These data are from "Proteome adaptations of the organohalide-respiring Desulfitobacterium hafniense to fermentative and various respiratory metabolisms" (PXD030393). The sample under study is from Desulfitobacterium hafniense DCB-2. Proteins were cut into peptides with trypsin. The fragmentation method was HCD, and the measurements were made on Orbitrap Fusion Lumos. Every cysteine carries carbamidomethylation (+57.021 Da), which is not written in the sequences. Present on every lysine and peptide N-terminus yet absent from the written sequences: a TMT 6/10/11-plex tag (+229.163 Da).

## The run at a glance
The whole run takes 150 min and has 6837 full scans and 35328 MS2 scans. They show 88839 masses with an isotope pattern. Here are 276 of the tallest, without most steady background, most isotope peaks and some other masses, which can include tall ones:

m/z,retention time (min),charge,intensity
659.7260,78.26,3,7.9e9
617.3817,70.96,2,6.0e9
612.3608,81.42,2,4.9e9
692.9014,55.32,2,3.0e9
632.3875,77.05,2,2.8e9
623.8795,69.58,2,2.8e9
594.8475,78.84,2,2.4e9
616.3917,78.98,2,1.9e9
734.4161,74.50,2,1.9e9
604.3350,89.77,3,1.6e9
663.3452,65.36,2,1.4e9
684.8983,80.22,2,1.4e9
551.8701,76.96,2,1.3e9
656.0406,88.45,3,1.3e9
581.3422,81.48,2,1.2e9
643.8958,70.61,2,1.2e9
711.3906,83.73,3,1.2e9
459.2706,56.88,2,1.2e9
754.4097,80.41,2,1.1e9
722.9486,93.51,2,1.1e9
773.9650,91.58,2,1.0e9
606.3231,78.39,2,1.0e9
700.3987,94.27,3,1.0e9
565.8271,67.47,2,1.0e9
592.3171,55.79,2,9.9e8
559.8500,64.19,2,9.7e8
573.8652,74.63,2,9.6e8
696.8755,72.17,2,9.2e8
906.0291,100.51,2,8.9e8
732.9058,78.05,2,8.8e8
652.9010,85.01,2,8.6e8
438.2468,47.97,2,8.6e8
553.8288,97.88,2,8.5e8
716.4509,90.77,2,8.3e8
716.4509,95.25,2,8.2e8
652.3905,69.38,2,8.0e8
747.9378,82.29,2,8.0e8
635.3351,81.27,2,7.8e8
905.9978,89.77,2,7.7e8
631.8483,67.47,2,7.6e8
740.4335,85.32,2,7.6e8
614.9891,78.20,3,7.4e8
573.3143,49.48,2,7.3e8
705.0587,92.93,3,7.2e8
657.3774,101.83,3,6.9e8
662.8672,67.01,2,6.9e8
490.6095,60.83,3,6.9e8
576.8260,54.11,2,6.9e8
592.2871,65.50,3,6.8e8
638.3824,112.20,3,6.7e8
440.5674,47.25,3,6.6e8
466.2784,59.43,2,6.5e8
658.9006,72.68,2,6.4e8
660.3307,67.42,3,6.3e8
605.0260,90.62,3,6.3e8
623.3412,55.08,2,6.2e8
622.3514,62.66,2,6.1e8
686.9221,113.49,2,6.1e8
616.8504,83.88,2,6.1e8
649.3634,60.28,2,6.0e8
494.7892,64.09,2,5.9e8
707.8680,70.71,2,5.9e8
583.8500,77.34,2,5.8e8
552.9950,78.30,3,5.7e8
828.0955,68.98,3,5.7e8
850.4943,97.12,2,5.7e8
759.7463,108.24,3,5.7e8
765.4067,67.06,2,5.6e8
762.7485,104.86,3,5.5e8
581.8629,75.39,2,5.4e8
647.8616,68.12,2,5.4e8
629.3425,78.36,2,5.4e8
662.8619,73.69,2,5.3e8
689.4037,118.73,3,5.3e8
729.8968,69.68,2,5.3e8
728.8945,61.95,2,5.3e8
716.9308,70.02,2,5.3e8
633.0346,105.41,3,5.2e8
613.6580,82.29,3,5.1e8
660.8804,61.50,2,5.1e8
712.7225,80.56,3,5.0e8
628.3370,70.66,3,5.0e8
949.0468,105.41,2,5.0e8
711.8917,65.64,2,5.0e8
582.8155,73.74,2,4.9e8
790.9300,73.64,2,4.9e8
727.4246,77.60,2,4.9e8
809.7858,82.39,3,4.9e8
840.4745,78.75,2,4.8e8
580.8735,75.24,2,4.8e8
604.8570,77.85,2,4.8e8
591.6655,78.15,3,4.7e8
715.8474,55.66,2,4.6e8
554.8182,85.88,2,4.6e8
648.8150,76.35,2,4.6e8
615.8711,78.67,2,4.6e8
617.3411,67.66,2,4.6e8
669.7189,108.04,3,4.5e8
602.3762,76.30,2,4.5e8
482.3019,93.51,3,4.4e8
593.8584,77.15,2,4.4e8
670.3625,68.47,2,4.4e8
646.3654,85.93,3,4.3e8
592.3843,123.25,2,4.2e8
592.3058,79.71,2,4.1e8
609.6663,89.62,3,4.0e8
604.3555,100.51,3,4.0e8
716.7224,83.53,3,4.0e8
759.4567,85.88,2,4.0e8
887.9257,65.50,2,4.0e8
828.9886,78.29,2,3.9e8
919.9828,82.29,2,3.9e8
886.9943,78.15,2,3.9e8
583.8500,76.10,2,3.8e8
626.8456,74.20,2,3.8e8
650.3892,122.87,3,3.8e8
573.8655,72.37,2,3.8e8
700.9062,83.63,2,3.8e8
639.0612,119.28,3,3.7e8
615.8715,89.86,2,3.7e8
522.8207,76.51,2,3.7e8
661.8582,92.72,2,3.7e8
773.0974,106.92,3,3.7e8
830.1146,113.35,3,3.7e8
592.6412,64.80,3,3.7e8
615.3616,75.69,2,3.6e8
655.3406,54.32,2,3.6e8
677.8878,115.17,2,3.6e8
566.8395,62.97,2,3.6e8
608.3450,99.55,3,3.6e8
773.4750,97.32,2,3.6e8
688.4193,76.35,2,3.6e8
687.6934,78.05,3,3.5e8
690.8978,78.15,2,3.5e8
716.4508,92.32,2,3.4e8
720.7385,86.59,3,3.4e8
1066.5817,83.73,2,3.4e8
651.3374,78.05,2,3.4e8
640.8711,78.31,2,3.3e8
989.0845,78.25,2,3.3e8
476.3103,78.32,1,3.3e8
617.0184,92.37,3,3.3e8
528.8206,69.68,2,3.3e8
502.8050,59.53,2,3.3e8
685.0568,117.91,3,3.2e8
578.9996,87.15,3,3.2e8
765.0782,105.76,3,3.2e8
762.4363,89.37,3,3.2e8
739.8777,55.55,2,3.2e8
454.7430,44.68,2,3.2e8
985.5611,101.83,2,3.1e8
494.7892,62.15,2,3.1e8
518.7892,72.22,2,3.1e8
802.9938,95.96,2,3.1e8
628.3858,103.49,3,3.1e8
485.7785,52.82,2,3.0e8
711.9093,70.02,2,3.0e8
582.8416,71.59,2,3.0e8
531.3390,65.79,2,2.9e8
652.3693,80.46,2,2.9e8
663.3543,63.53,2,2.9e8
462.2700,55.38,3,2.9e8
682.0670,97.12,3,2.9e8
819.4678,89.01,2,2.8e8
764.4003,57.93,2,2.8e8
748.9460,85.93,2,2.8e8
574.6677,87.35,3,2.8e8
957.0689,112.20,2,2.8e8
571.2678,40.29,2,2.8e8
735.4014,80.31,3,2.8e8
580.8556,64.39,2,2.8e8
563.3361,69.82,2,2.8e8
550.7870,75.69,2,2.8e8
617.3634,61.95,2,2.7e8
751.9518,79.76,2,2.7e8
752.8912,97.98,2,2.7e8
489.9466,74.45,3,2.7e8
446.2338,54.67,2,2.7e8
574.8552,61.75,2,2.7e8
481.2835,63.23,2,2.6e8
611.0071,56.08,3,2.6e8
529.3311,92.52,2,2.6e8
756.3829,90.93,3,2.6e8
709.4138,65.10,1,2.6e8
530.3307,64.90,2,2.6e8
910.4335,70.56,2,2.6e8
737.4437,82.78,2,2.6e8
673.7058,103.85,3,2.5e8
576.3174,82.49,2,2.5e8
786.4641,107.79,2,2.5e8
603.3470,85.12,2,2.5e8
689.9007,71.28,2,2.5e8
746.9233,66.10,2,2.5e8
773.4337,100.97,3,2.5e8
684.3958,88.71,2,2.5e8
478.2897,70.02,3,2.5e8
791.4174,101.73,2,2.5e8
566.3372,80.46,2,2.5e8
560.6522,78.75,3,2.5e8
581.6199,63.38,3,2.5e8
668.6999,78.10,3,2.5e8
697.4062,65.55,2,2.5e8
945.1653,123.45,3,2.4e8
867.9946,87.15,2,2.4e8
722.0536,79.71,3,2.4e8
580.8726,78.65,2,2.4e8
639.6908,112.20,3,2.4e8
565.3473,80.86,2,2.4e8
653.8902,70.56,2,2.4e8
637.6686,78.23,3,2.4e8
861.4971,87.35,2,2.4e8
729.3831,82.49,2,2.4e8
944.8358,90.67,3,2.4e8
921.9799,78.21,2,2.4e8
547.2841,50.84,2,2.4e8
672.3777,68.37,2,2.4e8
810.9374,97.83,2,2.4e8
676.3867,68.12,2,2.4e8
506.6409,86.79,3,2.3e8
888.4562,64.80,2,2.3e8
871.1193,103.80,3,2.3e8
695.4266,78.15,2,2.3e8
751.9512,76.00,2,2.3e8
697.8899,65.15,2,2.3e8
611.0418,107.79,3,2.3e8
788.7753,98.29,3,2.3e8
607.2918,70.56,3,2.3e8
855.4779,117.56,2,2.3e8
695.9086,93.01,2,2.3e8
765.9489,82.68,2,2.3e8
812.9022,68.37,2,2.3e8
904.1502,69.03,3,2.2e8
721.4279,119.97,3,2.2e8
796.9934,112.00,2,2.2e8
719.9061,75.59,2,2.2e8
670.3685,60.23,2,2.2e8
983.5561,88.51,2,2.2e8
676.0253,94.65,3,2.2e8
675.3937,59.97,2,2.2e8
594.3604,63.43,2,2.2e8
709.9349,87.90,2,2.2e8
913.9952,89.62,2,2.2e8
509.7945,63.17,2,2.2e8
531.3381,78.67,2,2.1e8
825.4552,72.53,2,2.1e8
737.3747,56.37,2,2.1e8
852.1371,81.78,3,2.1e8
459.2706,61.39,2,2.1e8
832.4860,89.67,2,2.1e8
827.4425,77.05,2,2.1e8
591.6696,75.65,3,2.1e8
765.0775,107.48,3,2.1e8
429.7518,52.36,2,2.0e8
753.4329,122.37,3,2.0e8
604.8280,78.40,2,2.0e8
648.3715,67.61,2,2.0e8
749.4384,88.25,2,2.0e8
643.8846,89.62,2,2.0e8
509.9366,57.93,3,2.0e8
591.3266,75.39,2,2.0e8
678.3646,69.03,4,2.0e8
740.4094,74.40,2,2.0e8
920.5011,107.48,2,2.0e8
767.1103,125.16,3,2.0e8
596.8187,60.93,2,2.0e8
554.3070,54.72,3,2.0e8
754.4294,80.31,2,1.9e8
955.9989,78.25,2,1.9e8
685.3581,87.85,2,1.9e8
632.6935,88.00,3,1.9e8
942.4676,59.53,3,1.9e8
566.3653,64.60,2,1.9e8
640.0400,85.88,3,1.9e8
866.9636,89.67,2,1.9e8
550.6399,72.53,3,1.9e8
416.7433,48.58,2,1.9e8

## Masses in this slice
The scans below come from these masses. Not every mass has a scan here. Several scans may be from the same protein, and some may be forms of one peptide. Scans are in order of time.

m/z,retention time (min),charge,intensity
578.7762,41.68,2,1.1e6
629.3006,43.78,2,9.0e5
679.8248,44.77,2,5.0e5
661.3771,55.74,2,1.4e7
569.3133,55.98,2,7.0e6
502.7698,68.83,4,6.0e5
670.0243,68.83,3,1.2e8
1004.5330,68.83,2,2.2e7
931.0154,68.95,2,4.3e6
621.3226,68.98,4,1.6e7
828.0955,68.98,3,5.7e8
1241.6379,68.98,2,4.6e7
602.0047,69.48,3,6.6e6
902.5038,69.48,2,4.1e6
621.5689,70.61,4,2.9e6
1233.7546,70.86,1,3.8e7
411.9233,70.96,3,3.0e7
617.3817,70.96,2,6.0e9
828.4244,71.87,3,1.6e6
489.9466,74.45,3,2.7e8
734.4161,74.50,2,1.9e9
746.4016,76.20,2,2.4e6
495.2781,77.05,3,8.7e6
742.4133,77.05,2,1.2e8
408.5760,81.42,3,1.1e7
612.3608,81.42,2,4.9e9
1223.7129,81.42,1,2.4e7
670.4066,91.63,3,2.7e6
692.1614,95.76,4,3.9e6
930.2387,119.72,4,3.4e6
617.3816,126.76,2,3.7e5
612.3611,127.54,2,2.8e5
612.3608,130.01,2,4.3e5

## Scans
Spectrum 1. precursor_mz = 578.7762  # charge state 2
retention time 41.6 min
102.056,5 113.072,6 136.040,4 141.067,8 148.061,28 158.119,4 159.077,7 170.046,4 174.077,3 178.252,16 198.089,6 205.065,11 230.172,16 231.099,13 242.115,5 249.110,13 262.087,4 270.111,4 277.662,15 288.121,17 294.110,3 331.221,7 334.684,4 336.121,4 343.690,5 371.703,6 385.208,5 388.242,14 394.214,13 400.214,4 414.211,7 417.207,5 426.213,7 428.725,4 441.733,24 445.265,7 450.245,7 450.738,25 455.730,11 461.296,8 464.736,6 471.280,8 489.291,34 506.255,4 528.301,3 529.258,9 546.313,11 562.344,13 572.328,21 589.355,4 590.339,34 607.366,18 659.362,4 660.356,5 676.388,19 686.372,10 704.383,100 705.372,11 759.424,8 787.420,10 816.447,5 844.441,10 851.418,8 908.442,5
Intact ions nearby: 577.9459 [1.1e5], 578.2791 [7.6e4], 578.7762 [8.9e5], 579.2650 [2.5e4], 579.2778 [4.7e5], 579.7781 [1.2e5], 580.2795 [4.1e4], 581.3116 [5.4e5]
Possible sequences:
- TGTTNM[+15.9949]GTE | 99%
Peaks accounted for: y1 = 148.061, y2 = 249.110, b1 = 331.221, b2 = 388.242, b3 = 489.291, b4 = 590.339, b5 = 704.383, b6 = 851.418, b7 = 908.442, y2-H2O = 231.099, y3-H2O = 288.121, b3-H2O = 471.280, b4-H2O = 572.328, b5-H2O = 686.372, b6-CH4SO = 787.420, b7-CH4SO = 844.441, a3 = 461.296, a4 = 562.344, a5 = 676.388, internal GT-H2O = 141.067, internal GT = 159.077, internal M[+15.9949]G = 205.065, internal NM[+15.9949] = 262.087, immonium E = 102.056, cleaved tag = 230.172

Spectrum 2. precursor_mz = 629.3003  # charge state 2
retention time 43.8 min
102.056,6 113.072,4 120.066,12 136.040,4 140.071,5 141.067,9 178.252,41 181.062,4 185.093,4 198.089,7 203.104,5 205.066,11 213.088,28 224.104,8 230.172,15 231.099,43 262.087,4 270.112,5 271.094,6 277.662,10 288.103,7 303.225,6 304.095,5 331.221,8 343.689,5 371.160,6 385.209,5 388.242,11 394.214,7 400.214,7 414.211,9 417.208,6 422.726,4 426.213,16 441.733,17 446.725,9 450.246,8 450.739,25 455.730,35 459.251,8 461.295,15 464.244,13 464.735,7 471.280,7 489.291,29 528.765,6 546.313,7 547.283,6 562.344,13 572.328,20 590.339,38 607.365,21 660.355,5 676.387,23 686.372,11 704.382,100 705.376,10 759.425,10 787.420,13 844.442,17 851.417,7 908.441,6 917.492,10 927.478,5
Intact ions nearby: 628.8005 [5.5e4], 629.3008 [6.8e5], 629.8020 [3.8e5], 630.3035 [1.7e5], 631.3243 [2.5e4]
Against scan 1, this peptide measures about 101.05 Da heavier. Shared peaks include that scan's b1, b2, b3, b4, b5, b6 and b7.
Possible sequences:
- TGTTNM[+15.9949]GTET | 99%
Peaks accounted for: y1 = 120.066, b1 = 331.221, b2 = 388.242, b3 = 489.291, b4 = 590.339, b5 = 704.382, b6 = 851.417, b7 = 908.441, y1-H2O = 102.056, y2-H2O = 231.099, b3-H2O = 471.280, b4-H2O = 572.328, b5-H2O = 686.372, b6-CH4SO = 787.420, b7-CH4SO = 844.442, a1 = 303.225, a3 = 461.295, a4 = 562.344, a5 = 676.387, cleaved tag = 230.172

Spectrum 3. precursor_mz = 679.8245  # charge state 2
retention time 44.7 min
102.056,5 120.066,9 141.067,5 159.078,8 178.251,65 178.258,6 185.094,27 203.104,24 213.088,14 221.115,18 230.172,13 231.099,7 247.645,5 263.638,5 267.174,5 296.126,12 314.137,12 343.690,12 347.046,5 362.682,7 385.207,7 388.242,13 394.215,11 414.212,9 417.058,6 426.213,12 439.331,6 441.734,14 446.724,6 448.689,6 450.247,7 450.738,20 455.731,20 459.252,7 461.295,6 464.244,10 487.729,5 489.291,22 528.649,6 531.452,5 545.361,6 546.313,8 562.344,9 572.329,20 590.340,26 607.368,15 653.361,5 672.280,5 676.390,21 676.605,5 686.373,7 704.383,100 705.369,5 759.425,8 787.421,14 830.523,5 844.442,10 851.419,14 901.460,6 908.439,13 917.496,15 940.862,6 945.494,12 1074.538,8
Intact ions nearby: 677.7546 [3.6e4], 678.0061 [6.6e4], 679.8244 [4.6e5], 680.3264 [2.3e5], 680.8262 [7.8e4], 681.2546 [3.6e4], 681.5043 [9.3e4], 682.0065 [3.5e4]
Against scan 2, the neutral mass is about 101.05 Da heavier. Shared peaks include scan 2's b2, b3, b4, b5, b6, b7 and y1.
Possible sequences:
- TGTTNM[+15.9949]GTETT | 99%
Peaks accounted for: y1 = 120.066, y2 = 221.115, b2 = 388.242, b3 = 489.291, b4 = 590.340, b5 = 704.383, b6 = 851.419, b7 = 908.439, y1-H2O = 102.056, y2-H2O = 203.104, b4-H2O = 572.329, b5-H2O = 686.373, b6-CH4SO = 787.421, b7-CH4SO = 844.442, b8-CH4SO = 945.494, b9-CH4SO = 1074.538, a3 = 461.295, a4 = 562.344, a5 = 676.390, cleaved tag = 230.172

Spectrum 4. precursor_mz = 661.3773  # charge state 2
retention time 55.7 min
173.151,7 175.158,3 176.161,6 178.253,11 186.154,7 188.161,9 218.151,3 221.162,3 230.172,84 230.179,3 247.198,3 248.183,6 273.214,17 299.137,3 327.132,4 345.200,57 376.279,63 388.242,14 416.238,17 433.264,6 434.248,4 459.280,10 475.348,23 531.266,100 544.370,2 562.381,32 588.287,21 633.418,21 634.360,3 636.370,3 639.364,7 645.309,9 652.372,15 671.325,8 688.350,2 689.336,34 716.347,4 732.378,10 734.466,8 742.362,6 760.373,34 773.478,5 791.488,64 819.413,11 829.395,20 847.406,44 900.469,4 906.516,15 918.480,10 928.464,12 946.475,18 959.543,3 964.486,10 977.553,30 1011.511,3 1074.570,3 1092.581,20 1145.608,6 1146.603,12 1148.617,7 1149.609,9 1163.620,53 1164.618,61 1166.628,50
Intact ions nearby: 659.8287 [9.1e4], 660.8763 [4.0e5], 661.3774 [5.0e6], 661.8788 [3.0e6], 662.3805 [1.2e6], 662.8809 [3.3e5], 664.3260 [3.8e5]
Possible sequences:
- N[+0.9840]ADGTASVK | 99%
Peaks accounted for: y1 = 376.279, y2 = 475.348, y3 = 562.381, y4 = 633.418, y5 = 734.466, y6 = 791.488, y7 = 906.516, y8 = 977.553, b1 = 345.200, b2 = 416.238, b3 = 531.266, b4 = 588.287, b5 = 689.336, b6 = 760.373, b7 = 847.406, b8 = 946.475, y3-H2O = 544.370, y6-H2O = 773.478, y8-H2O = 959.543, b5-H2O = 671.325, b6-H2O = 742.362, b7-H2O = 829.395, b8-H2O = 928.464, a2 = 388.242, a6 = 732.378, a7 = 819.413, a8 = 918.480, prec-H2O^2 = 652.372, cleaved tag = 230.172

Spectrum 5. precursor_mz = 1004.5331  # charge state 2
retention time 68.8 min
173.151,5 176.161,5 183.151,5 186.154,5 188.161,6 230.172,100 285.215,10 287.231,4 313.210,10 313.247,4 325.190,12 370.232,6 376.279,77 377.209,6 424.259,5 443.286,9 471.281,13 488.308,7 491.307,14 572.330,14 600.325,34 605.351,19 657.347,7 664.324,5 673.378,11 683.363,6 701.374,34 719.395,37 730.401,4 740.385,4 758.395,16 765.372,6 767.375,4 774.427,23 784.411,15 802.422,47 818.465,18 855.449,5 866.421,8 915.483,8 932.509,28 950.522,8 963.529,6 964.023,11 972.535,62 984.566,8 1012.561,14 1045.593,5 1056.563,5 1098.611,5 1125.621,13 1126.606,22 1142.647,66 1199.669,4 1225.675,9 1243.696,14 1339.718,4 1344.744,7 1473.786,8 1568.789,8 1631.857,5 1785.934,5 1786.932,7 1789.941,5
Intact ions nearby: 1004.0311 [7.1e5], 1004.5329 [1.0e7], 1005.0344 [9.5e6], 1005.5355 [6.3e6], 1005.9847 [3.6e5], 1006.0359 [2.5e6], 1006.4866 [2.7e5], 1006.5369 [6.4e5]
Possible sequences:
- M[+15.9949]GTETTPINVNNDK | 99%
Peaks accounted for: y1 = 376.279, y2 = 491.307, y3 = 605.351, y4 = 719.395, y5 = 818.465, y6 = 932.509, y7 = 1045.593, y8 = 1142.647, y9 = 1243.696, y10 = 1344.744, y11 = 1473.786, y13 = 1631.857, b1 = 377.209, b4 = 664.324, b5 = 765.372, b6 = 866.421, y6-NH3 = 915.483, y8-NH3 = 1125.621, y9-H2O = 1225.675, b2-CH4SO = 370.232, b3-CH4SO = 471.281, b4-CH4SO = 600.325, b5-CH4SO = 701.374, b6-CH4SO = 802.422, b8-CH4SO = 1012.561, b9-CH4SO = 1126.606, b11-CH4SO = 1339.718, b13-CH4SO = 1568.789, prec-CH4SO^2 = 972.535, internal PIN = 325.190, internal PINV = 424.259, cleaved tag = 230.172

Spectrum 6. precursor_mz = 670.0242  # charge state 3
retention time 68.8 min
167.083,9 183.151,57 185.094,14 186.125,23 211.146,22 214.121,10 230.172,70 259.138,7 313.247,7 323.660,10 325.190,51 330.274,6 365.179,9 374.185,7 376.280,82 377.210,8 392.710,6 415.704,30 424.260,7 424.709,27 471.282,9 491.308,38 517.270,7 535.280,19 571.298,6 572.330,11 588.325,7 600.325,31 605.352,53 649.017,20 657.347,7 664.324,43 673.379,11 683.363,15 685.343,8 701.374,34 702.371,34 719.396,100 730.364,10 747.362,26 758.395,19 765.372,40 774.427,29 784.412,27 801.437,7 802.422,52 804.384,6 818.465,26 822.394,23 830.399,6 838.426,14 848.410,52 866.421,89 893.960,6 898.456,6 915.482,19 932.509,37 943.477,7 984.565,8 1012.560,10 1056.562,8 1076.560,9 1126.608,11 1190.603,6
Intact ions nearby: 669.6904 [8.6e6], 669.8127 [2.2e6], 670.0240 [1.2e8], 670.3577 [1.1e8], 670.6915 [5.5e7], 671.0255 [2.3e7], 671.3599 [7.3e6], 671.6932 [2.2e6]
Same neutral mass as scan 5, in a different charge state and at about the same time. Shared peaks include scan 5's b5, b6, y1, y2, y3, y4, y5 and y6.
Possible sequences:
- M[+15.9949]GTETTPINVNNDK | 99%
Peaks accounted for: y1 = 376.280, y2 = 491.308, y3 = 605.352, y4 = 719.396, y5 = 818.465, y6 = 932.509, b1 = 377.210, b3 = 535.280, b4 = 664.324, b5 = 765.372, b6 = 866.421, b8 = 1076.560, b9 = 1190.603, y3-NH3 = 588.325, y4-NH3 = 702.371, y5-NH3 = 801.437, y6-NH3 = 915.482, b3-CH4SO = 471.282, b3-H2O = 517.270, b4-CH4SO = 600.325, b5-CH4SO = 701.374, b5-H2O = 747.362, b6-CH4SO = 802.422, b6-H2O = 848.410, b8-CH4SO = 1012.560, b9-CH4SO = 1126.608, a6 = 838.426, internal PI-CO = 183.151, internal NV-CO = 186.125, internal PI = 211.146, internal NV = 214.121, internal PIN = 325.190, internal PINV = 424.260, cleaved tag = 230.172

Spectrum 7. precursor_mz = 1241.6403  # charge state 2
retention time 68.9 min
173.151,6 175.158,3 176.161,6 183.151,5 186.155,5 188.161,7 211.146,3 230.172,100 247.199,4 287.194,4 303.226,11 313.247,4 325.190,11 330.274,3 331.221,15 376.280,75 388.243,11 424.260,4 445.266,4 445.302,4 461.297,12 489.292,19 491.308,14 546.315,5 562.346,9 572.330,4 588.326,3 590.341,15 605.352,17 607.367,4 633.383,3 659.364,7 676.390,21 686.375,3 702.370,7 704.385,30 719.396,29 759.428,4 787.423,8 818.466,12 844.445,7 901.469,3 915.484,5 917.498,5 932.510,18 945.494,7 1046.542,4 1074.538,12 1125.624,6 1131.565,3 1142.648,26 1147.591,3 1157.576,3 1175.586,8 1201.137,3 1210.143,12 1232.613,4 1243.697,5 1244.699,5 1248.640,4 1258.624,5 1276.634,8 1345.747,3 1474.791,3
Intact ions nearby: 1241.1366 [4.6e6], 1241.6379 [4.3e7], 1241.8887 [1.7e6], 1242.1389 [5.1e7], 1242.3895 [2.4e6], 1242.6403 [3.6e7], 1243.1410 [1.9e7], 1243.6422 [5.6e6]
Relative to scan 5, this peptide measures about 474.21 Da heavier. The peaks in common include that scan's y1, y2, y3, y4, y5, y6, y8 and y9.
Possible sequences:
- TGTTNM[+15.9949]GTETTPINVNNDK | 99%
Peaks accounted for: y1 = 376.280, y2 = 491.308, y3 = 605.352, y4 = 719.396, y5 = 818.466, y6 = 932.510, y8 = 1142.648, y9 = 1243.697, b1 = 331.221, b2 = 388.243, b3 = 489.292, b4 = 590.341, b5 = 704.385, y3-NH3 = 588.326, y4-NH3 = 702.370, y6-NH3 = 915.484, y8-NH3 = 1125.624, b4-H2O = 572.330, b5-H2O = 686.375, b6-CH4SO = 787.423, b7-CH4SO = 844.445, b8-CH4SO = 945.494, b9-CH4SO = 1074.538, b10-CH4SO = 1175.586, b11-CH4SO = 1276.634, a1 = 303.226, a3 = 461.297, a4 = 562.346, a5 = 676.390, internal PI-CO = 183.151, internal PI = 211.146, internal PIN = 325.190, internal PINV = 424.260, cleaved tag = 230.172, y9 isotope = 1244.699

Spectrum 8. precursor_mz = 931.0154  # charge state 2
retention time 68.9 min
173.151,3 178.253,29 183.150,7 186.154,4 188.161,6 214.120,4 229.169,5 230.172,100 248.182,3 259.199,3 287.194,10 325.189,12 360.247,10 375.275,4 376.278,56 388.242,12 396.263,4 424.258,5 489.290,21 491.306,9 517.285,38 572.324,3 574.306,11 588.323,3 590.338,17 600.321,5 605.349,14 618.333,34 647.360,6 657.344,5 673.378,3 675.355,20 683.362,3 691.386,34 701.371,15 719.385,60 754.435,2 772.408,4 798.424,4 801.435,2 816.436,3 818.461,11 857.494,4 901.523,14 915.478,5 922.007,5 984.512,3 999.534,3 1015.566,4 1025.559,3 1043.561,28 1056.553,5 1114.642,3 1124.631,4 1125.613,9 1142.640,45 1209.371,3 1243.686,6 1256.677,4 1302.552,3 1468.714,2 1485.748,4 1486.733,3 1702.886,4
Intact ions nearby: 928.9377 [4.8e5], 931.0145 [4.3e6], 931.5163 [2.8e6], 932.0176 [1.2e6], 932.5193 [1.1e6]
Compared with scan 6, the neutral mass is about 147.03 Da lighter. Recurring here: scan 6's y1, y2, y3 and y5. Moved by the same mass: scan 6's b3 to 388.242 (b2 here), b4 to 517.285 (b3 here), b5 to 618.333 (b4 here), b6 to 719.385 (b5 here), b9 to 1043.561 (b8 here).
Possible sequences:
- GTETTPINVNNDK | 99%
Peaks accounted for: y1 = 376.278, y2 = 491.306, y3 = 605.349, y5 = 818.461, y9 = 1243.686, b1 = 287.194, b2 = 388.242, b3 = 517.285, b4 = 618.333, b5 = 719.385, b6 = 816.436, b8 = 1043.561, b9 = 1142.640, b10 = 1256.677, b12 = 1485.748, y3-NH3 = 588.323, y5-NH3 = 801.435, y6-NH3 = 915.478, b4-H2O = 600.321, b5-H2O = 701.371, b6-H2O = 798.424, b8-H2O = 1025.559, b9-H2O = 1124.631, b9-NH3 = 1125.613, b12-NH3 = 1468.714, a1 = 259.199, a2 = 360.247, a3 = 489.290, a4 = 590.338, a5 = 691.386, a8 = 1015.566, a9 = 1114.642, prec-H2O^2 = 922.007, internal NV = 214.120, internal PIN = 325.189, internal PINV = 424.258, cleaved tag = 230.172

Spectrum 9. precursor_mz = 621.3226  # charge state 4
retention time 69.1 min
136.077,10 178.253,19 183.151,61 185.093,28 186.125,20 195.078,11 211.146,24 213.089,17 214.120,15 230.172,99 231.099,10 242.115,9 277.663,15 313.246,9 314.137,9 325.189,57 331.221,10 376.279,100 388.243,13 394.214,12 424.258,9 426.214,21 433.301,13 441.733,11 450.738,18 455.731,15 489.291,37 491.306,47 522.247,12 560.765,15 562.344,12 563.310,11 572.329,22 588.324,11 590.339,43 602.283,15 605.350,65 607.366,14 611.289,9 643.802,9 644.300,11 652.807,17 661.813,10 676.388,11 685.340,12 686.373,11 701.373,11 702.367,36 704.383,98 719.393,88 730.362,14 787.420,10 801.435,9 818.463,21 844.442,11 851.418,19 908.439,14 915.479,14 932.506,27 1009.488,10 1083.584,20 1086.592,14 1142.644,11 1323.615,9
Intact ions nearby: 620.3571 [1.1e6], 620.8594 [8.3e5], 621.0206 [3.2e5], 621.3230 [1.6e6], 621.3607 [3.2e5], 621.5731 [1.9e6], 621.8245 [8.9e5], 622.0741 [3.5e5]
Same neutral mass as scan 7, at another charge and at about the same time. The peaks in common include that scan's b5, y1, y2, y3, y4, y5, y6 and y8.
Possible sequences:
- TGTTNM[+15.9949]GTETTPINVNNDK | 99%
Peaks accounted for: y1 = 376.279, y2 = 491.306, y3 = 605.350, y4 = 719.393, y5 = 818.463, y6 = 932.506, y8 = 1142.644, b1 = 331.221, b2 = 388.243, b3 = 489.291, b4 = 590.339, b5 = 704.383, b6 = 851.418, b7 = 908.439, b8 = 1009.488, y3-NH3 = 588.324, y4-NH3 = 702.367, y5-NH3 = 801.435, y6-NH3 = 915.479, y8-NH3^2 = 563.310, b4-H2O = 572.329, b5-H2O = 686.373, b6-CH4SO = 787.420, b7-CH4SO = 844.442, b11-NH3 = 1323.615, a4 = 562.344, a5 = 676.388, internal PI-CO = 183.151, internal NV-CO = 186.125, internal PI = 211.146, internal TE-H2O = 213.089, internal NV = 214.120, internal TE = 231.099, internal PIN = 325.189, internal PINV = 424.258, cleaved tag = 230.172

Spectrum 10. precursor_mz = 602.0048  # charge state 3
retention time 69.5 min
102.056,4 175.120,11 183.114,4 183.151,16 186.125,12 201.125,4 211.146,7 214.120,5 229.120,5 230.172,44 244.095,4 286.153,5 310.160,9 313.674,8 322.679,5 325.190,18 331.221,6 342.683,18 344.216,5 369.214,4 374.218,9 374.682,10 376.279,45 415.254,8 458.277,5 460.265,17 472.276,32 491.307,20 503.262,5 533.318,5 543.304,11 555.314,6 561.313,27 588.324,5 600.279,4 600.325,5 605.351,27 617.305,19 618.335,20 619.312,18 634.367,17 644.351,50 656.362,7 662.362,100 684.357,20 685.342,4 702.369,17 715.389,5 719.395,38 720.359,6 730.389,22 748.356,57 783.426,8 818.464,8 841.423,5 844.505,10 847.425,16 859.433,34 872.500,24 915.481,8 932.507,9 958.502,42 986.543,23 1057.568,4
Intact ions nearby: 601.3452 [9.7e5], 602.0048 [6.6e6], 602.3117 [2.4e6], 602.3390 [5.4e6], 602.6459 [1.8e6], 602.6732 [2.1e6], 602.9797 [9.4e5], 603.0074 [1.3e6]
Against scan 8, this peptide measures about 57.02 Da lighter. The peaks in common include that scan's y1, y2, y3 and y5. Shifted by that mass: scan 8's b2 to 331.221 (b1 here), b3 to 460.265 (b2 here), b4 to 561.313 (b3 here), b5 to 662.362 (b4 here), b8 to 986.543 (b7 here).
Possible sequences:
- TETTPINVNNDK | 99%
Peaks accounted for: y1 = 376.279, y2 = 491.307, y3 = 605.351, y4 = 719.395, y5 = 818.464, y6 = 932.507, b1 = 331.221, b2 = 460.265, b3 = 561.313, b4 = 662.362, b6 = 872.500, b7 = 986.543, y3-NH3 = 588.324, y4-NH3 = 702.369, y6-NH3 = 915.481, b3-H2O = 543.304, b4-H2O = 644.351, a3 = 533.318, a4 = 634.367, a6 = 844.505, internal PI-CO = 183.151, internal NV-CO = 186.125, internal PI = 211.146, internal NV = 214.120, internal PIN = 325.190, immonium E = 102.056, cleaved tag = 230.172

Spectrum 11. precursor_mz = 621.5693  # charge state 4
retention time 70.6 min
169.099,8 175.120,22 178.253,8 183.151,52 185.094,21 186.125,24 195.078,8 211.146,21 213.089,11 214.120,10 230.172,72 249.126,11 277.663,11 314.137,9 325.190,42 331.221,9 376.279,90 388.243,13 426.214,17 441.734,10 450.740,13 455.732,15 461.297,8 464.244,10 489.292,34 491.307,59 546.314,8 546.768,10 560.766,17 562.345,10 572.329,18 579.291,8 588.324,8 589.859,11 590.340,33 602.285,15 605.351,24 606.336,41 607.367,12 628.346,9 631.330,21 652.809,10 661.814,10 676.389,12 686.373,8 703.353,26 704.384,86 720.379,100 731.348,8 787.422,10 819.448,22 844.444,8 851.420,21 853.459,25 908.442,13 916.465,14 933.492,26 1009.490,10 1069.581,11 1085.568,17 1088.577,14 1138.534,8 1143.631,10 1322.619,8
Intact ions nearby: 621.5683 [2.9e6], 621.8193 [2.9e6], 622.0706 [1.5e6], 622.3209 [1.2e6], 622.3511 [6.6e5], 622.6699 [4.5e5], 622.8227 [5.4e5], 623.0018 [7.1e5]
Against scan 7, this peptide measures about 0.98 Da heavier. Recurring here: that scan's b1, b2, b3, b4, b5, y1, y2 and y3. Moved by the same mass: that scan's y4 to 720.379, y5 to 819.448, y6 to 933.492, y8 to 1143.631.
Possible sequences:
- TGTTNM[+15.9949]GTETTPINVN[+0.9840]NDK | 60%
- TGTTNM[+15.9949]GTETTPINVNN[+0.9840]DK | 40%
The site of the modification is ambiguous.
Peaks accounted for, taking the likeliest candidate: y1 = 376.279, y2 = 491.307, y3 = 605.351, y4 = 720.379, y5 = 819.448, y6 = 933.492, y8 = 1143.631, b1 = 331.221, b2 = 388.243, b3 = 489.292, b4 = 590.340, b5 = 704.384, b6 = 851.420, b7 = 908.442, b8 = 1009.490, b9 = 1138.534, y3-NH3 = 588.324, y4-NH3 = 703.353, y6-NH3 = 916.465, b4-H2O = 572.329, b5-H2O = 686.373, b6-CH4SO = 787.422, b7-CH4SO = 844.444, b11-H2O = 1322.619, a3 = 461.297, a4 = 562.345, a5 = 676.389, internal PI-CO = 183.151, internal NV-CO = 186.125, internal PI = 211.146, internal NV = 214.120, internal PIN = 325.190, cleaved tag = 230.172

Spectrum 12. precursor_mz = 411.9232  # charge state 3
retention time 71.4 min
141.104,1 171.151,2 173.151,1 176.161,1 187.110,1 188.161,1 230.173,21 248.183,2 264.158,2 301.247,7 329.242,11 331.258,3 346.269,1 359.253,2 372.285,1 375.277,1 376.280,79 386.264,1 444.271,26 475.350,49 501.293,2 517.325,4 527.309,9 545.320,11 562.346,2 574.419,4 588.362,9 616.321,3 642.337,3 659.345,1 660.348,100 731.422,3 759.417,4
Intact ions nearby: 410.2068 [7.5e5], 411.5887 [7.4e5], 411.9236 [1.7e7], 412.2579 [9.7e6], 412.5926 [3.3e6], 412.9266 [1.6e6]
Possible sequences:
- VDTDVVK | 99%
Peaks accounted for: y1 = 376.280, y2 = 475.350, y3 = 574.419, b1 = 329.242, b2 = 444.271, b3 = 545.320, b4 = 660.348, b5 = 759.417, y1-NH3 = 359.253, b3-H2O = 527.309, b4-H2O = 642.337, a1 = 301.247, a3 = 517.325, a5 = 731.422, cleaved tag = 230.173

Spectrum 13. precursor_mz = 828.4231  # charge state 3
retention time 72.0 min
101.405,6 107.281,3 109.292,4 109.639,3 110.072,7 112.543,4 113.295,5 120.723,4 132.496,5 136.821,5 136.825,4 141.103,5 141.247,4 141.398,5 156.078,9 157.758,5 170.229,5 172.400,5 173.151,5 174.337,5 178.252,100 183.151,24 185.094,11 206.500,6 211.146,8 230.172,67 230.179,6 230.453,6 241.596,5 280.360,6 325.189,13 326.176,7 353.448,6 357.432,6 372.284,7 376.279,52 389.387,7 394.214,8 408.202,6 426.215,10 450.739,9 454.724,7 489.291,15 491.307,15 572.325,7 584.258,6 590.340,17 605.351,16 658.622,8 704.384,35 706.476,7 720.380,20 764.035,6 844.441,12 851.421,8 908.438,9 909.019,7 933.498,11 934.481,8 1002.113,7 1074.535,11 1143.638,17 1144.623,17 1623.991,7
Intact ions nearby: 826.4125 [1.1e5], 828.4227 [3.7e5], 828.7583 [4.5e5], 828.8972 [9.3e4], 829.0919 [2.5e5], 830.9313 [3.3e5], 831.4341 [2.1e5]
Against scan 7, this peptide measures about 0.98 Da heavier. The peaks in common include scan 7's b3, b4, b5, y1, y2 and y3. Shifted by that mass: scan 7's y4 to 720.380, y6 to 933.498, y8 to 1143.638.
Possible sequences:
- TGTTNM[+15.9949]GTETTPINVN[+0.9840]NDK | 98%
Peaks accounted for: y1 = 376.279, y2 = 491.307, y3 = 605.351, y4 = 720.380, y6 = 933.498, y8 = 1143.638, y8^2 = 572.325, b3 = 489.291, b4 = 590.340, b5 = 704.384, b6 = 851.421, b7 = 908.438, b7-CH4SO = 844.441, b9-CH4SO = 1074.535, internal PIN = 325.189, cleaved tag = 230.172

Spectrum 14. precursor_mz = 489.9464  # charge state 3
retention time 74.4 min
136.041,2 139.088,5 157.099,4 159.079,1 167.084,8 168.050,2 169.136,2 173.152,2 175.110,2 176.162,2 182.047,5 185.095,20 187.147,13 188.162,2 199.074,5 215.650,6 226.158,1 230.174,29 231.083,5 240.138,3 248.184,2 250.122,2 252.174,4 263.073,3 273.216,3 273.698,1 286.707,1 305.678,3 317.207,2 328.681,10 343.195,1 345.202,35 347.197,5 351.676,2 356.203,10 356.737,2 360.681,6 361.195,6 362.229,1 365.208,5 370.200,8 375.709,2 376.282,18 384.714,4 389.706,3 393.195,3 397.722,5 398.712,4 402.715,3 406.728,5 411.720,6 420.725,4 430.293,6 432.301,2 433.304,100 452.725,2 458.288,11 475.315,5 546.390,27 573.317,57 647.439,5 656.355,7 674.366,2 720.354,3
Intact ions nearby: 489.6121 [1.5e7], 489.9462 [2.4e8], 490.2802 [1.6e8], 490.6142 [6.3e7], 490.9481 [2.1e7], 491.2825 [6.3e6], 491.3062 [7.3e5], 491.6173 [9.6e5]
Possible sequences:
- DIDM[+15.9949]TTLGK | 99%
Peaks accounted for: y1 = 376.282, y2 = 433.304, y3 = 546.390, y3^2 = 273.698, y4 = 647.439, b1 = 345.202, b2 = 458.288, b3 = 573.317, b4 = 720.354, b4-CH4SO = 656.355, a1 = 317.207, a2 = 430.293, internal DM[+15.9949] = 263.073, cleaved tag = 230.174

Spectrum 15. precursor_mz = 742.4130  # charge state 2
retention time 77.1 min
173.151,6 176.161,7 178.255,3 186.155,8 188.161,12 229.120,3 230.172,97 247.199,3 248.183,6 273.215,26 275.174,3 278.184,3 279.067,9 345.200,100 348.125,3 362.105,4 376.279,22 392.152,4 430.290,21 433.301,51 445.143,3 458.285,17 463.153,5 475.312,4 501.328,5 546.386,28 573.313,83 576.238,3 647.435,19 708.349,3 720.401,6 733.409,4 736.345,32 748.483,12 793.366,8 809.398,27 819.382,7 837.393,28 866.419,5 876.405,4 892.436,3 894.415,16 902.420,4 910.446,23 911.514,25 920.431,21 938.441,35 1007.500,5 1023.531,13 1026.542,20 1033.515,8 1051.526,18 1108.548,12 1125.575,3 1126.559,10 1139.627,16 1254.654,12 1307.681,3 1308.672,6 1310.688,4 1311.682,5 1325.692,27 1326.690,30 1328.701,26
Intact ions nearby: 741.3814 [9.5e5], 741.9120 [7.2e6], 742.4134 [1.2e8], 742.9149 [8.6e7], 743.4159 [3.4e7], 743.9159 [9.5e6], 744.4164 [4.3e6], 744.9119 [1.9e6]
Relative to scan 14, this peptide measures about 15.99 Da heavier. Shared peaks include scan 14's b1, b2, b3, y1, y2, y3 and y4. Moved by the same mass: scan 14's b4 to 736.345.
Possible sequences:
- DIDM[+31.9898]TTLGK | 90%
Peaks accounted for: y1 = 376.279, y2 = 433.301, y3 = 546.386, y4 = 647.435, y5 = 748.483, y6 = 911.514, y7 = 1026.542, y8 = 1139.627, b1 = 345.200, b2 = 458.285, b3 = 573.313, b4 = 736.345, b5 = 837.393, b6 = 938.441, b7 = 1051.526, b8 = 1108.548, b5-H2O = 819.382, b6-H2O = 920.431, b7-H2O = 1033.515, a2 = 430.290, a4 = 708.349, a5 = 809.398, a6 = 910.446, a7 = 1023.531, prec-H2O^2 = 733.409, internal ID = 229.120, internal DM[+31.9898] = 279.067, internal IDM[+31.9898] = 392.152, cleaved tag = 230.172

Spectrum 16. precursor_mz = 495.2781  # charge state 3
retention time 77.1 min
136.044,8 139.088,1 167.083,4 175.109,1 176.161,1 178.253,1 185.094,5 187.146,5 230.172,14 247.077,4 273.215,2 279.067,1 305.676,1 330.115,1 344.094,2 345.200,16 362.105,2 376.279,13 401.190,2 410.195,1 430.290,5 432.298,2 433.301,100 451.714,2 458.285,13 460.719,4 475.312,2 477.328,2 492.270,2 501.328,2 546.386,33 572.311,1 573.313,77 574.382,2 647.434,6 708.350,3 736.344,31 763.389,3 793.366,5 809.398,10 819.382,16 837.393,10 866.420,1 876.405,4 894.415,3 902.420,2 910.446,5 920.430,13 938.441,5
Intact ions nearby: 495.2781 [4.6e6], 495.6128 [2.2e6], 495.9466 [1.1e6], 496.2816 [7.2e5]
Same neutral mass as scan 15, at another charge and at about the same time. Recurring here: scan 15's b3, b4, b5, b6, y1, y2, y3 and y4.
Possible sequences:
- DIDM[+31.9898]TTLGK | 90%
Peaks accounted for: y1 = 376.279, y2 = 433.301, y3 = 546.386, y4 = 647.434, b1 = 345.200, b2 = 458.285, b3 = 573.313, b4 = 736.344, b5 = 837.393, b6 = 938.441, b5-H2O = 819.382, b6-H2O = 920.430, a2 = 430.290, a4 = 708.350, a5 = 809.398, a6 = 910.446, internal DM[+31.9898] = 279.067, cleaved tag = 230.172

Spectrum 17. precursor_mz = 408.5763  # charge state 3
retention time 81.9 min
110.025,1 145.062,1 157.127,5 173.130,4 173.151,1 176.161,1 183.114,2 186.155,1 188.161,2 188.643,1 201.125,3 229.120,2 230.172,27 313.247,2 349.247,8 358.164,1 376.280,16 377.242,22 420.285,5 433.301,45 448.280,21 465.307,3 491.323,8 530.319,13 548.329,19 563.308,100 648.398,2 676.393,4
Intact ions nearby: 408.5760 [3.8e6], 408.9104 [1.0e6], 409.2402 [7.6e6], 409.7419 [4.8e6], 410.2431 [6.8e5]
Possible sequences:
- FADLDGK | 99%
Peaks accounted for: y1 = 376.280, y1^2 = 188.643, y2 = 433.301, y3 = 548.329, b1 = 377.242, b2 = 448.280, b3 = 563.308, b4 = 676.393, y3-H2O = 530.319, a1 = 349.247, a2 = 420.285, a4 = 648.398, internal DL-CO = 201.125, internal DL = 229.120, cleaved tag = 230.172

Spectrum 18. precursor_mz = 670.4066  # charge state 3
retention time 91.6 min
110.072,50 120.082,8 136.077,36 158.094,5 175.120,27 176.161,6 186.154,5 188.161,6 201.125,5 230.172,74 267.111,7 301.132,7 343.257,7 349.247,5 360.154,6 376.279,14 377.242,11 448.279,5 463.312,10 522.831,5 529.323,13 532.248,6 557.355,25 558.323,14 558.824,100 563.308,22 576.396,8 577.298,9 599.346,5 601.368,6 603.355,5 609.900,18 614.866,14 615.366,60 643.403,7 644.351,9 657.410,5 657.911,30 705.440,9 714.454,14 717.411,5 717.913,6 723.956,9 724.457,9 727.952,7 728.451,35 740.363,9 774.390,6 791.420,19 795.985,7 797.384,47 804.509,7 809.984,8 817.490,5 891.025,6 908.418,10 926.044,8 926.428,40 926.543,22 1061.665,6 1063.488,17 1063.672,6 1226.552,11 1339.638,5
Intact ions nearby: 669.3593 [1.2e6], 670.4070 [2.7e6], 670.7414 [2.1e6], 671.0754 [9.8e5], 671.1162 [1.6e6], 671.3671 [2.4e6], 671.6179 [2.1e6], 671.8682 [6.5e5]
Compared with scan 17, the neutral mass is about 785.49 Da heavier. Shared peaks include that scan's b1, b2, b3 and y1.
Possible sequences:
- FADLDGKVEISK | 99%
Peaks accounted for: y1 = 376.279, y2 = 463.312, y3 = 576.396, y4 = 705.440, y5 = 804.509, y7^2 = 609.900, y9^2 = 723.956, b1 = 377.242, b2 = 448.279, b3 = 563.308, b5 = 791.420, b7^2 = 603.355, b9^2 = 717.411, a1 = 349.247, immonium F = 120.082, cleaved tag = 230.172, b9^2 isotope = 717.913, y9^2 isotope = 724.457

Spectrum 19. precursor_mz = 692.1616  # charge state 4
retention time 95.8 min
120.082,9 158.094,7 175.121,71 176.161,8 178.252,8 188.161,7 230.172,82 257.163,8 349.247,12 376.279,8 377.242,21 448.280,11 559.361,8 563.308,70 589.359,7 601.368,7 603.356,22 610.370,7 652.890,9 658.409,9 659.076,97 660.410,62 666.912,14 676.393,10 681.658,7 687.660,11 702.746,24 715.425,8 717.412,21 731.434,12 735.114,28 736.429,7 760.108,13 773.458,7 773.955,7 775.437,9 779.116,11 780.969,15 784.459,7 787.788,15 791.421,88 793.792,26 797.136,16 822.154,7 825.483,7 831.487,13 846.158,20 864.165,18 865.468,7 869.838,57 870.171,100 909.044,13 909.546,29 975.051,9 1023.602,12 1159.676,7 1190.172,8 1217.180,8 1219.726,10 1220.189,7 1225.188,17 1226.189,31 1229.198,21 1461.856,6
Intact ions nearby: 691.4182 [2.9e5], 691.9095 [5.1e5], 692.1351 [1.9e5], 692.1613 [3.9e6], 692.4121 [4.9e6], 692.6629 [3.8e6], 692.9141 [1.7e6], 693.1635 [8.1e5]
Against scan 18, this peptide measures about 756.42 Da heavier. The peaks in common include scan 18's b1, b2, b3, b5, b7^2 and b9^2. Shifted by that mass: scan 18's y2 to 1219.726 (y9 here), y4 to 1461.856 (y11 here).
Possible sequences:
- FADLDGKVEISKDTATLVR | 99%
Peaks accounted for: y1 = 175.121, y5 = 559.361, y6 = 660.410, y7 = 775.437, y9 = 1219.726, y9^2 = 610.370, y10^2 = 666.912, y11 = 1461.856, y11^2 = 731.434, y12^2 = 780.969, y14^3 = 659.076, y16^3 = 735.114, y17^2 = 1159.676, y17^3 = 773.458, y18^3 = 797.136, b1 = 377.242, b2 = 448.280, b3 = 563.308, b4 = 676.393, b5 = 791.421, b7^2 = 603.356, b8^2 = 652.890, b9^2 = 717.412, b10^2 = 773.955, b13^3 = 702.746, b14^3 = 736.429, b15^3 = 760.108, b16^3 = 793.792, b17^3 = 831.487, y1-NH3 = 158.094, y2-NH3 = 257.163, y9-H2O^2 = 601.368, a1 = 349.247, prec-H2O^4 = 687.660, immonium F = 120.082, cleaved tag = 230.172

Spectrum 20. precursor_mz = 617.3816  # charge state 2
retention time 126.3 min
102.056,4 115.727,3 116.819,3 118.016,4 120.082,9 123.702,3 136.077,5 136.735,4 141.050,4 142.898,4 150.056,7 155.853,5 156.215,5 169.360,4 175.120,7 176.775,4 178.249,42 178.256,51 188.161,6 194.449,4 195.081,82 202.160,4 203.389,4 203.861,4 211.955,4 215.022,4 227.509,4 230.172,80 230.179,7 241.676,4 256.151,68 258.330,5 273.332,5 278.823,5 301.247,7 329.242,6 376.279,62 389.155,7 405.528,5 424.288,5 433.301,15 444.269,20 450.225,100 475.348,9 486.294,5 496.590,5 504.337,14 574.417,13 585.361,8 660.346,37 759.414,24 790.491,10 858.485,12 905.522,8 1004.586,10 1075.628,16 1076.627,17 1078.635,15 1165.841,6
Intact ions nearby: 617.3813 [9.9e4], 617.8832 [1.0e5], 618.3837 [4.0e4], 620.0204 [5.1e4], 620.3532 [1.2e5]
The same neutral mass as scan 12, in a different charge state, but 55 min later. Shared peaks include scan 12's b1, b2, b4, b5, y1, y2 and y3.
Possible sequences:
- VDTDVVK | 98%
Peaks accounted for: y1 = 376.279, y2 = 475.348, y3 = 574.417, y5 = 790.491, y6 = 905.522, b1 = 329.242, b2 = 444.269, b4 = 660.346, b5 = 759.414, b6 = 858.485, a1 = 301.247, cleaved tag = 230.172

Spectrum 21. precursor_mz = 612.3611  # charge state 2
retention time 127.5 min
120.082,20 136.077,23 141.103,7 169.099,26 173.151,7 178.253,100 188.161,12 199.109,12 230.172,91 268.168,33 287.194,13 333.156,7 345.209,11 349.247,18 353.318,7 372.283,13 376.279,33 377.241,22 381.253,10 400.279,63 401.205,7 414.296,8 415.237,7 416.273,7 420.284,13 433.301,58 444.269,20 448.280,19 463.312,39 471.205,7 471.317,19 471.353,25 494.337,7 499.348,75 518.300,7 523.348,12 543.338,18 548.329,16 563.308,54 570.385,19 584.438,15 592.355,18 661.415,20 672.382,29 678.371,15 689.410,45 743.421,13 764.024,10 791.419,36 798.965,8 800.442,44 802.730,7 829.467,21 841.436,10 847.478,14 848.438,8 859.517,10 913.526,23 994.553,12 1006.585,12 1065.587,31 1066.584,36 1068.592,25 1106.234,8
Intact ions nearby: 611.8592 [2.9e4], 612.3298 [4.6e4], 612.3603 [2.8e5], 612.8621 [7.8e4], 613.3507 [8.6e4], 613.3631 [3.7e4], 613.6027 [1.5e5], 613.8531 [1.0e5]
Same neutral mass as scan 17, at another charge, but 46 min later. Recurring here: that scan's b1, b2, b3, y1, y2 and y3.
Possible sequences:
- FADLDGK | 99%
Peaks accounted for: y1 = 376.279, y2 = 433.301, y3 = 548.329, y4 = 661.415, y6 = 847.478, b1 = 377.241, b2 = 448.280, b3 = 563.308, b5 = 791.419, b6 = 848.438, y2-NH3 = 416.273, y6-H2O = 829.467, y6-H2O^2 = 415.237, a1 = 349.247, a2 = 420.284, immonium F = 120.082, cleaved tag = 230.172

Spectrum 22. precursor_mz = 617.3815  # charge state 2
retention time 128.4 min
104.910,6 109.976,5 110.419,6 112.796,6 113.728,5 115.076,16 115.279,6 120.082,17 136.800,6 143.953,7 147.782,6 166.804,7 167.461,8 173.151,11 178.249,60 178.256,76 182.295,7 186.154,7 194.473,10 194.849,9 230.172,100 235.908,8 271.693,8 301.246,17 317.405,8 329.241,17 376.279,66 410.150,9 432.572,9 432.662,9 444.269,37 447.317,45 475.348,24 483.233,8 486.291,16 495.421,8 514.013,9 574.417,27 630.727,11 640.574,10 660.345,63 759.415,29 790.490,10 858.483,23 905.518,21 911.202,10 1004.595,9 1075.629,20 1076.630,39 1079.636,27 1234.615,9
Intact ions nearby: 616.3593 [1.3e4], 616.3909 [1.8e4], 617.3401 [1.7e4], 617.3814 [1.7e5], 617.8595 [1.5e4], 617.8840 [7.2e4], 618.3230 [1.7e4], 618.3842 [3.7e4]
The same precursor as scan 20, but 2 min later. Shared peaks include that scan's b4, b5, b6, y1, y2, y3, y5 and y6.
Possible sequences:
- VDTDVVK | 98%
Peaks accounted for: y1 = 376.279, y2 = 475.348, y3 = 574.417, y5 = 790.490, y6 = 905.518, b1 = 329.241, b2 = 444.269, b4 = 660.345, b5 = 759.415, b6 = 858.483, a1 = 301.246, cleaved tag = 230.172

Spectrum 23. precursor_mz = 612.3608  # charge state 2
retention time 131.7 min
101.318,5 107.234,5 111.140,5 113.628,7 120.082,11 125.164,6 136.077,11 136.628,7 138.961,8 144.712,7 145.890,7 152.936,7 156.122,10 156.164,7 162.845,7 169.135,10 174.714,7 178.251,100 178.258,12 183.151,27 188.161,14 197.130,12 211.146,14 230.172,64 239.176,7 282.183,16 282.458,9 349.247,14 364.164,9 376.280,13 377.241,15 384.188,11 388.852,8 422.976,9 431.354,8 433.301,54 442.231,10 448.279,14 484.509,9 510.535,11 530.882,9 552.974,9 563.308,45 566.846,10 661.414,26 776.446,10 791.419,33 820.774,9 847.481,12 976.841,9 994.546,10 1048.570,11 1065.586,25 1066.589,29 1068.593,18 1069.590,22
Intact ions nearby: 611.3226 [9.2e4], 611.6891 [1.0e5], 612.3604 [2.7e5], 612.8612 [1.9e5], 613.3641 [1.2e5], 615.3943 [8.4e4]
Same neutral mass as scan 17, in a different charge state, but 50 min later. The peaks in common include that scan's b1, b2, b3, y1 and y2.
Possible sequences:
- FADLDGK | 95%
Peaks accounted for: y1 = 376.280, y2 = 433.301, y4 = 661.414, y5 = 776.446, y6 = 847.481, b1 = 377.241, b2 = 448.279, b3 = 563.308, b5 = 791.419, a1 = 349.247, immonium F = 120.082, cleaved tag = 230.172

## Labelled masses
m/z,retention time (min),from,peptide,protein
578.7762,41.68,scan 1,TGTTNM[+15.9949]GTE,Putative cell wall binding repeat 2-containing protein (B8FWI6)
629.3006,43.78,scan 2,TGTTNM[+15.9949]GTET,Putative cell wall binding repeat 2-containing protein (B8FWI6)
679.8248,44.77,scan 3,TGTTNM[+15.9949]GTETT,Putative cell wall binding repeat 2-containing protein (B8FWI6)
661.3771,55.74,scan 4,N[+0.9840]ADGTASVK,Putative cell wall binding repeat 2-containing protein (B8FWI6)
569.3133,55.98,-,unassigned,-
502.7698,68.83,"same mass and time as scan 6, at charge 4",M[+15.9949]GTETTPINVNNDK,Putative cell wall binding repeat 2-containing protein (B8FWI6)
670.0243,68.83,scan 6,M[+15.9949]GTETTPINVNNDK,Putative cell wall binding repeat 2-containing protein (B8FWI6)
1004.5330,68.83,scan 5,M[+15.9949]GTETTPINVNNDK,Putative cell wall binding repeat 2-containing protein (B8FWI6)
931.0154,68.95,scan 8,GTETTPINVNNDK,Putative cell wall binding repeat 2-containing protein (B8FWI6)
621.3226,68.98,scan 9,TGTTNM[+15.9949]GTETTPINVNNDK,Putative cell wall binding repeat 2-containing protein (B8FWI6)
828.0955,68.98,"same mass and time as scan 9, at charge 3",TGTTNM[+15.9949]GTETTPINVNNDK,Putative cell wall binding repeat 2-containing protein (B8FWI6)
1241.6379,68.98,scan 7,TGTTNM[+15.9949]GTETTPINVNNDK,Putative cell wall binding repeat 2-containing protein (B8FWI6)
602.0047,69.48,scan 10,TETTPINVNNDK,Putative cell wall binding repeat 2-containing protein (B8FWI6)
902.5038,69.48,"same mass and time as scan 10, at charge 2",TETTPINVNNDK,Putative cell wall binding repeat 2-containing protein (B8FWI6)
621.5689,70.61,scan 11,TGTTNM[+15.9949]GTETTPINVN[+0.9840]NDK (site uncertain),Putative cell wall binding repeat 2-containing protein (B8FWI6)
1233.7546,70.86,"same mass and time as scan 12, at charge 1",VDTDVVK,Putative cell wall binding repeat 2-containing protein (B8FWI6)
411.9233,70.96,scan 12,VDTDVVK,Putative cell wall binding repeat 2-containing protein (B8FWI6)
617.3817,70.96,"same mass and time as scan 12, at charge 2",VDTDVVK,Putative cell wall binding repeat 2-containing protein (B8FWI6)
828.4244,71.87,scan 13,TGTTNM[+15.9949]GTETTPINVN[+0.9840]NDK,Putative cell wall binding repeat 2-containing protein (B8FWI6)
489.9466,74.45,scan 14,DIDM[+15.9949]TTLGK,Putative cell wall binding repeat 2-containing protein (B8FWI6)
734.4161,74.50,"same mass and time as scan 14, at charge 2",DIDM[+15.9949]TTLGK,Putative cell wall binding repeat 2-containing protein (B8FWI6)
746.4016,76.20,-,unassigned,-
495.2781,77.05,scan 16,DIDM[+31.9898]TTLGK,Putative cell wall binding repeat 2-containing protein (B8FWI6)
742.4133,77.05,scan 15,DIDM[+31.9898]TTLGK,Putative cell wall binding repeat 2-containing protein (B8FWI6)
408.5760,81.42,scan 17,FADLDGK,Putative cell wall binding repeat 2-containing protein (B8FWI6)
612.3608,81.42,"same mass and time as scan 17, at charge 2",FADLDGK,Putative cell wall binding repeat 2-containing protein (B8FWI6)
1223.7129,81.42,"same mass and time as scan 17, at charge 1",FADLDGK,Putative cell wall binding repeat 2-containing protein (B8FWI6)
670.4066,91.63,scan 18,FADLDGKVEISK,Putative cell wall binding repeat 2-containing protein (B8FWI6)
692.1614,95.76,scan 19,FADLDGKVEISKDTATLVR,Putative cell wall binding repeat 2-containing protein (B8FWI6)
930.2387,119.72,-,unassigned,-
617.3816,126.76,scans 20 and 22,VDTDVVK,Putative cell wall binding repeat 2-containing protein (B8FWI6)
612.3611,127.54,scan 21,FADLDGK,Putative cell wall binding repeat 2-containing protein (B8FWI6)
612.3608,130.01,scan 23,FADLDGK,Putative cell wall binding repeat 2-containing protein (B8FWI6)

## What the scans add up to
- Scans 1, 2, 3, 4, 5, 6, 7, 8, 9, 10, 11, 12, 13, 14, 15, 16, 17, 18, 19, 20, 21, 22 and 23: 13 peptides of Putative cell wall binding repeat 2-containing protein (Dhaf_4483, B8FWI6). These scans cover residues 661-688, 733-739, 780-788 and 819-837 of its 1135 residues.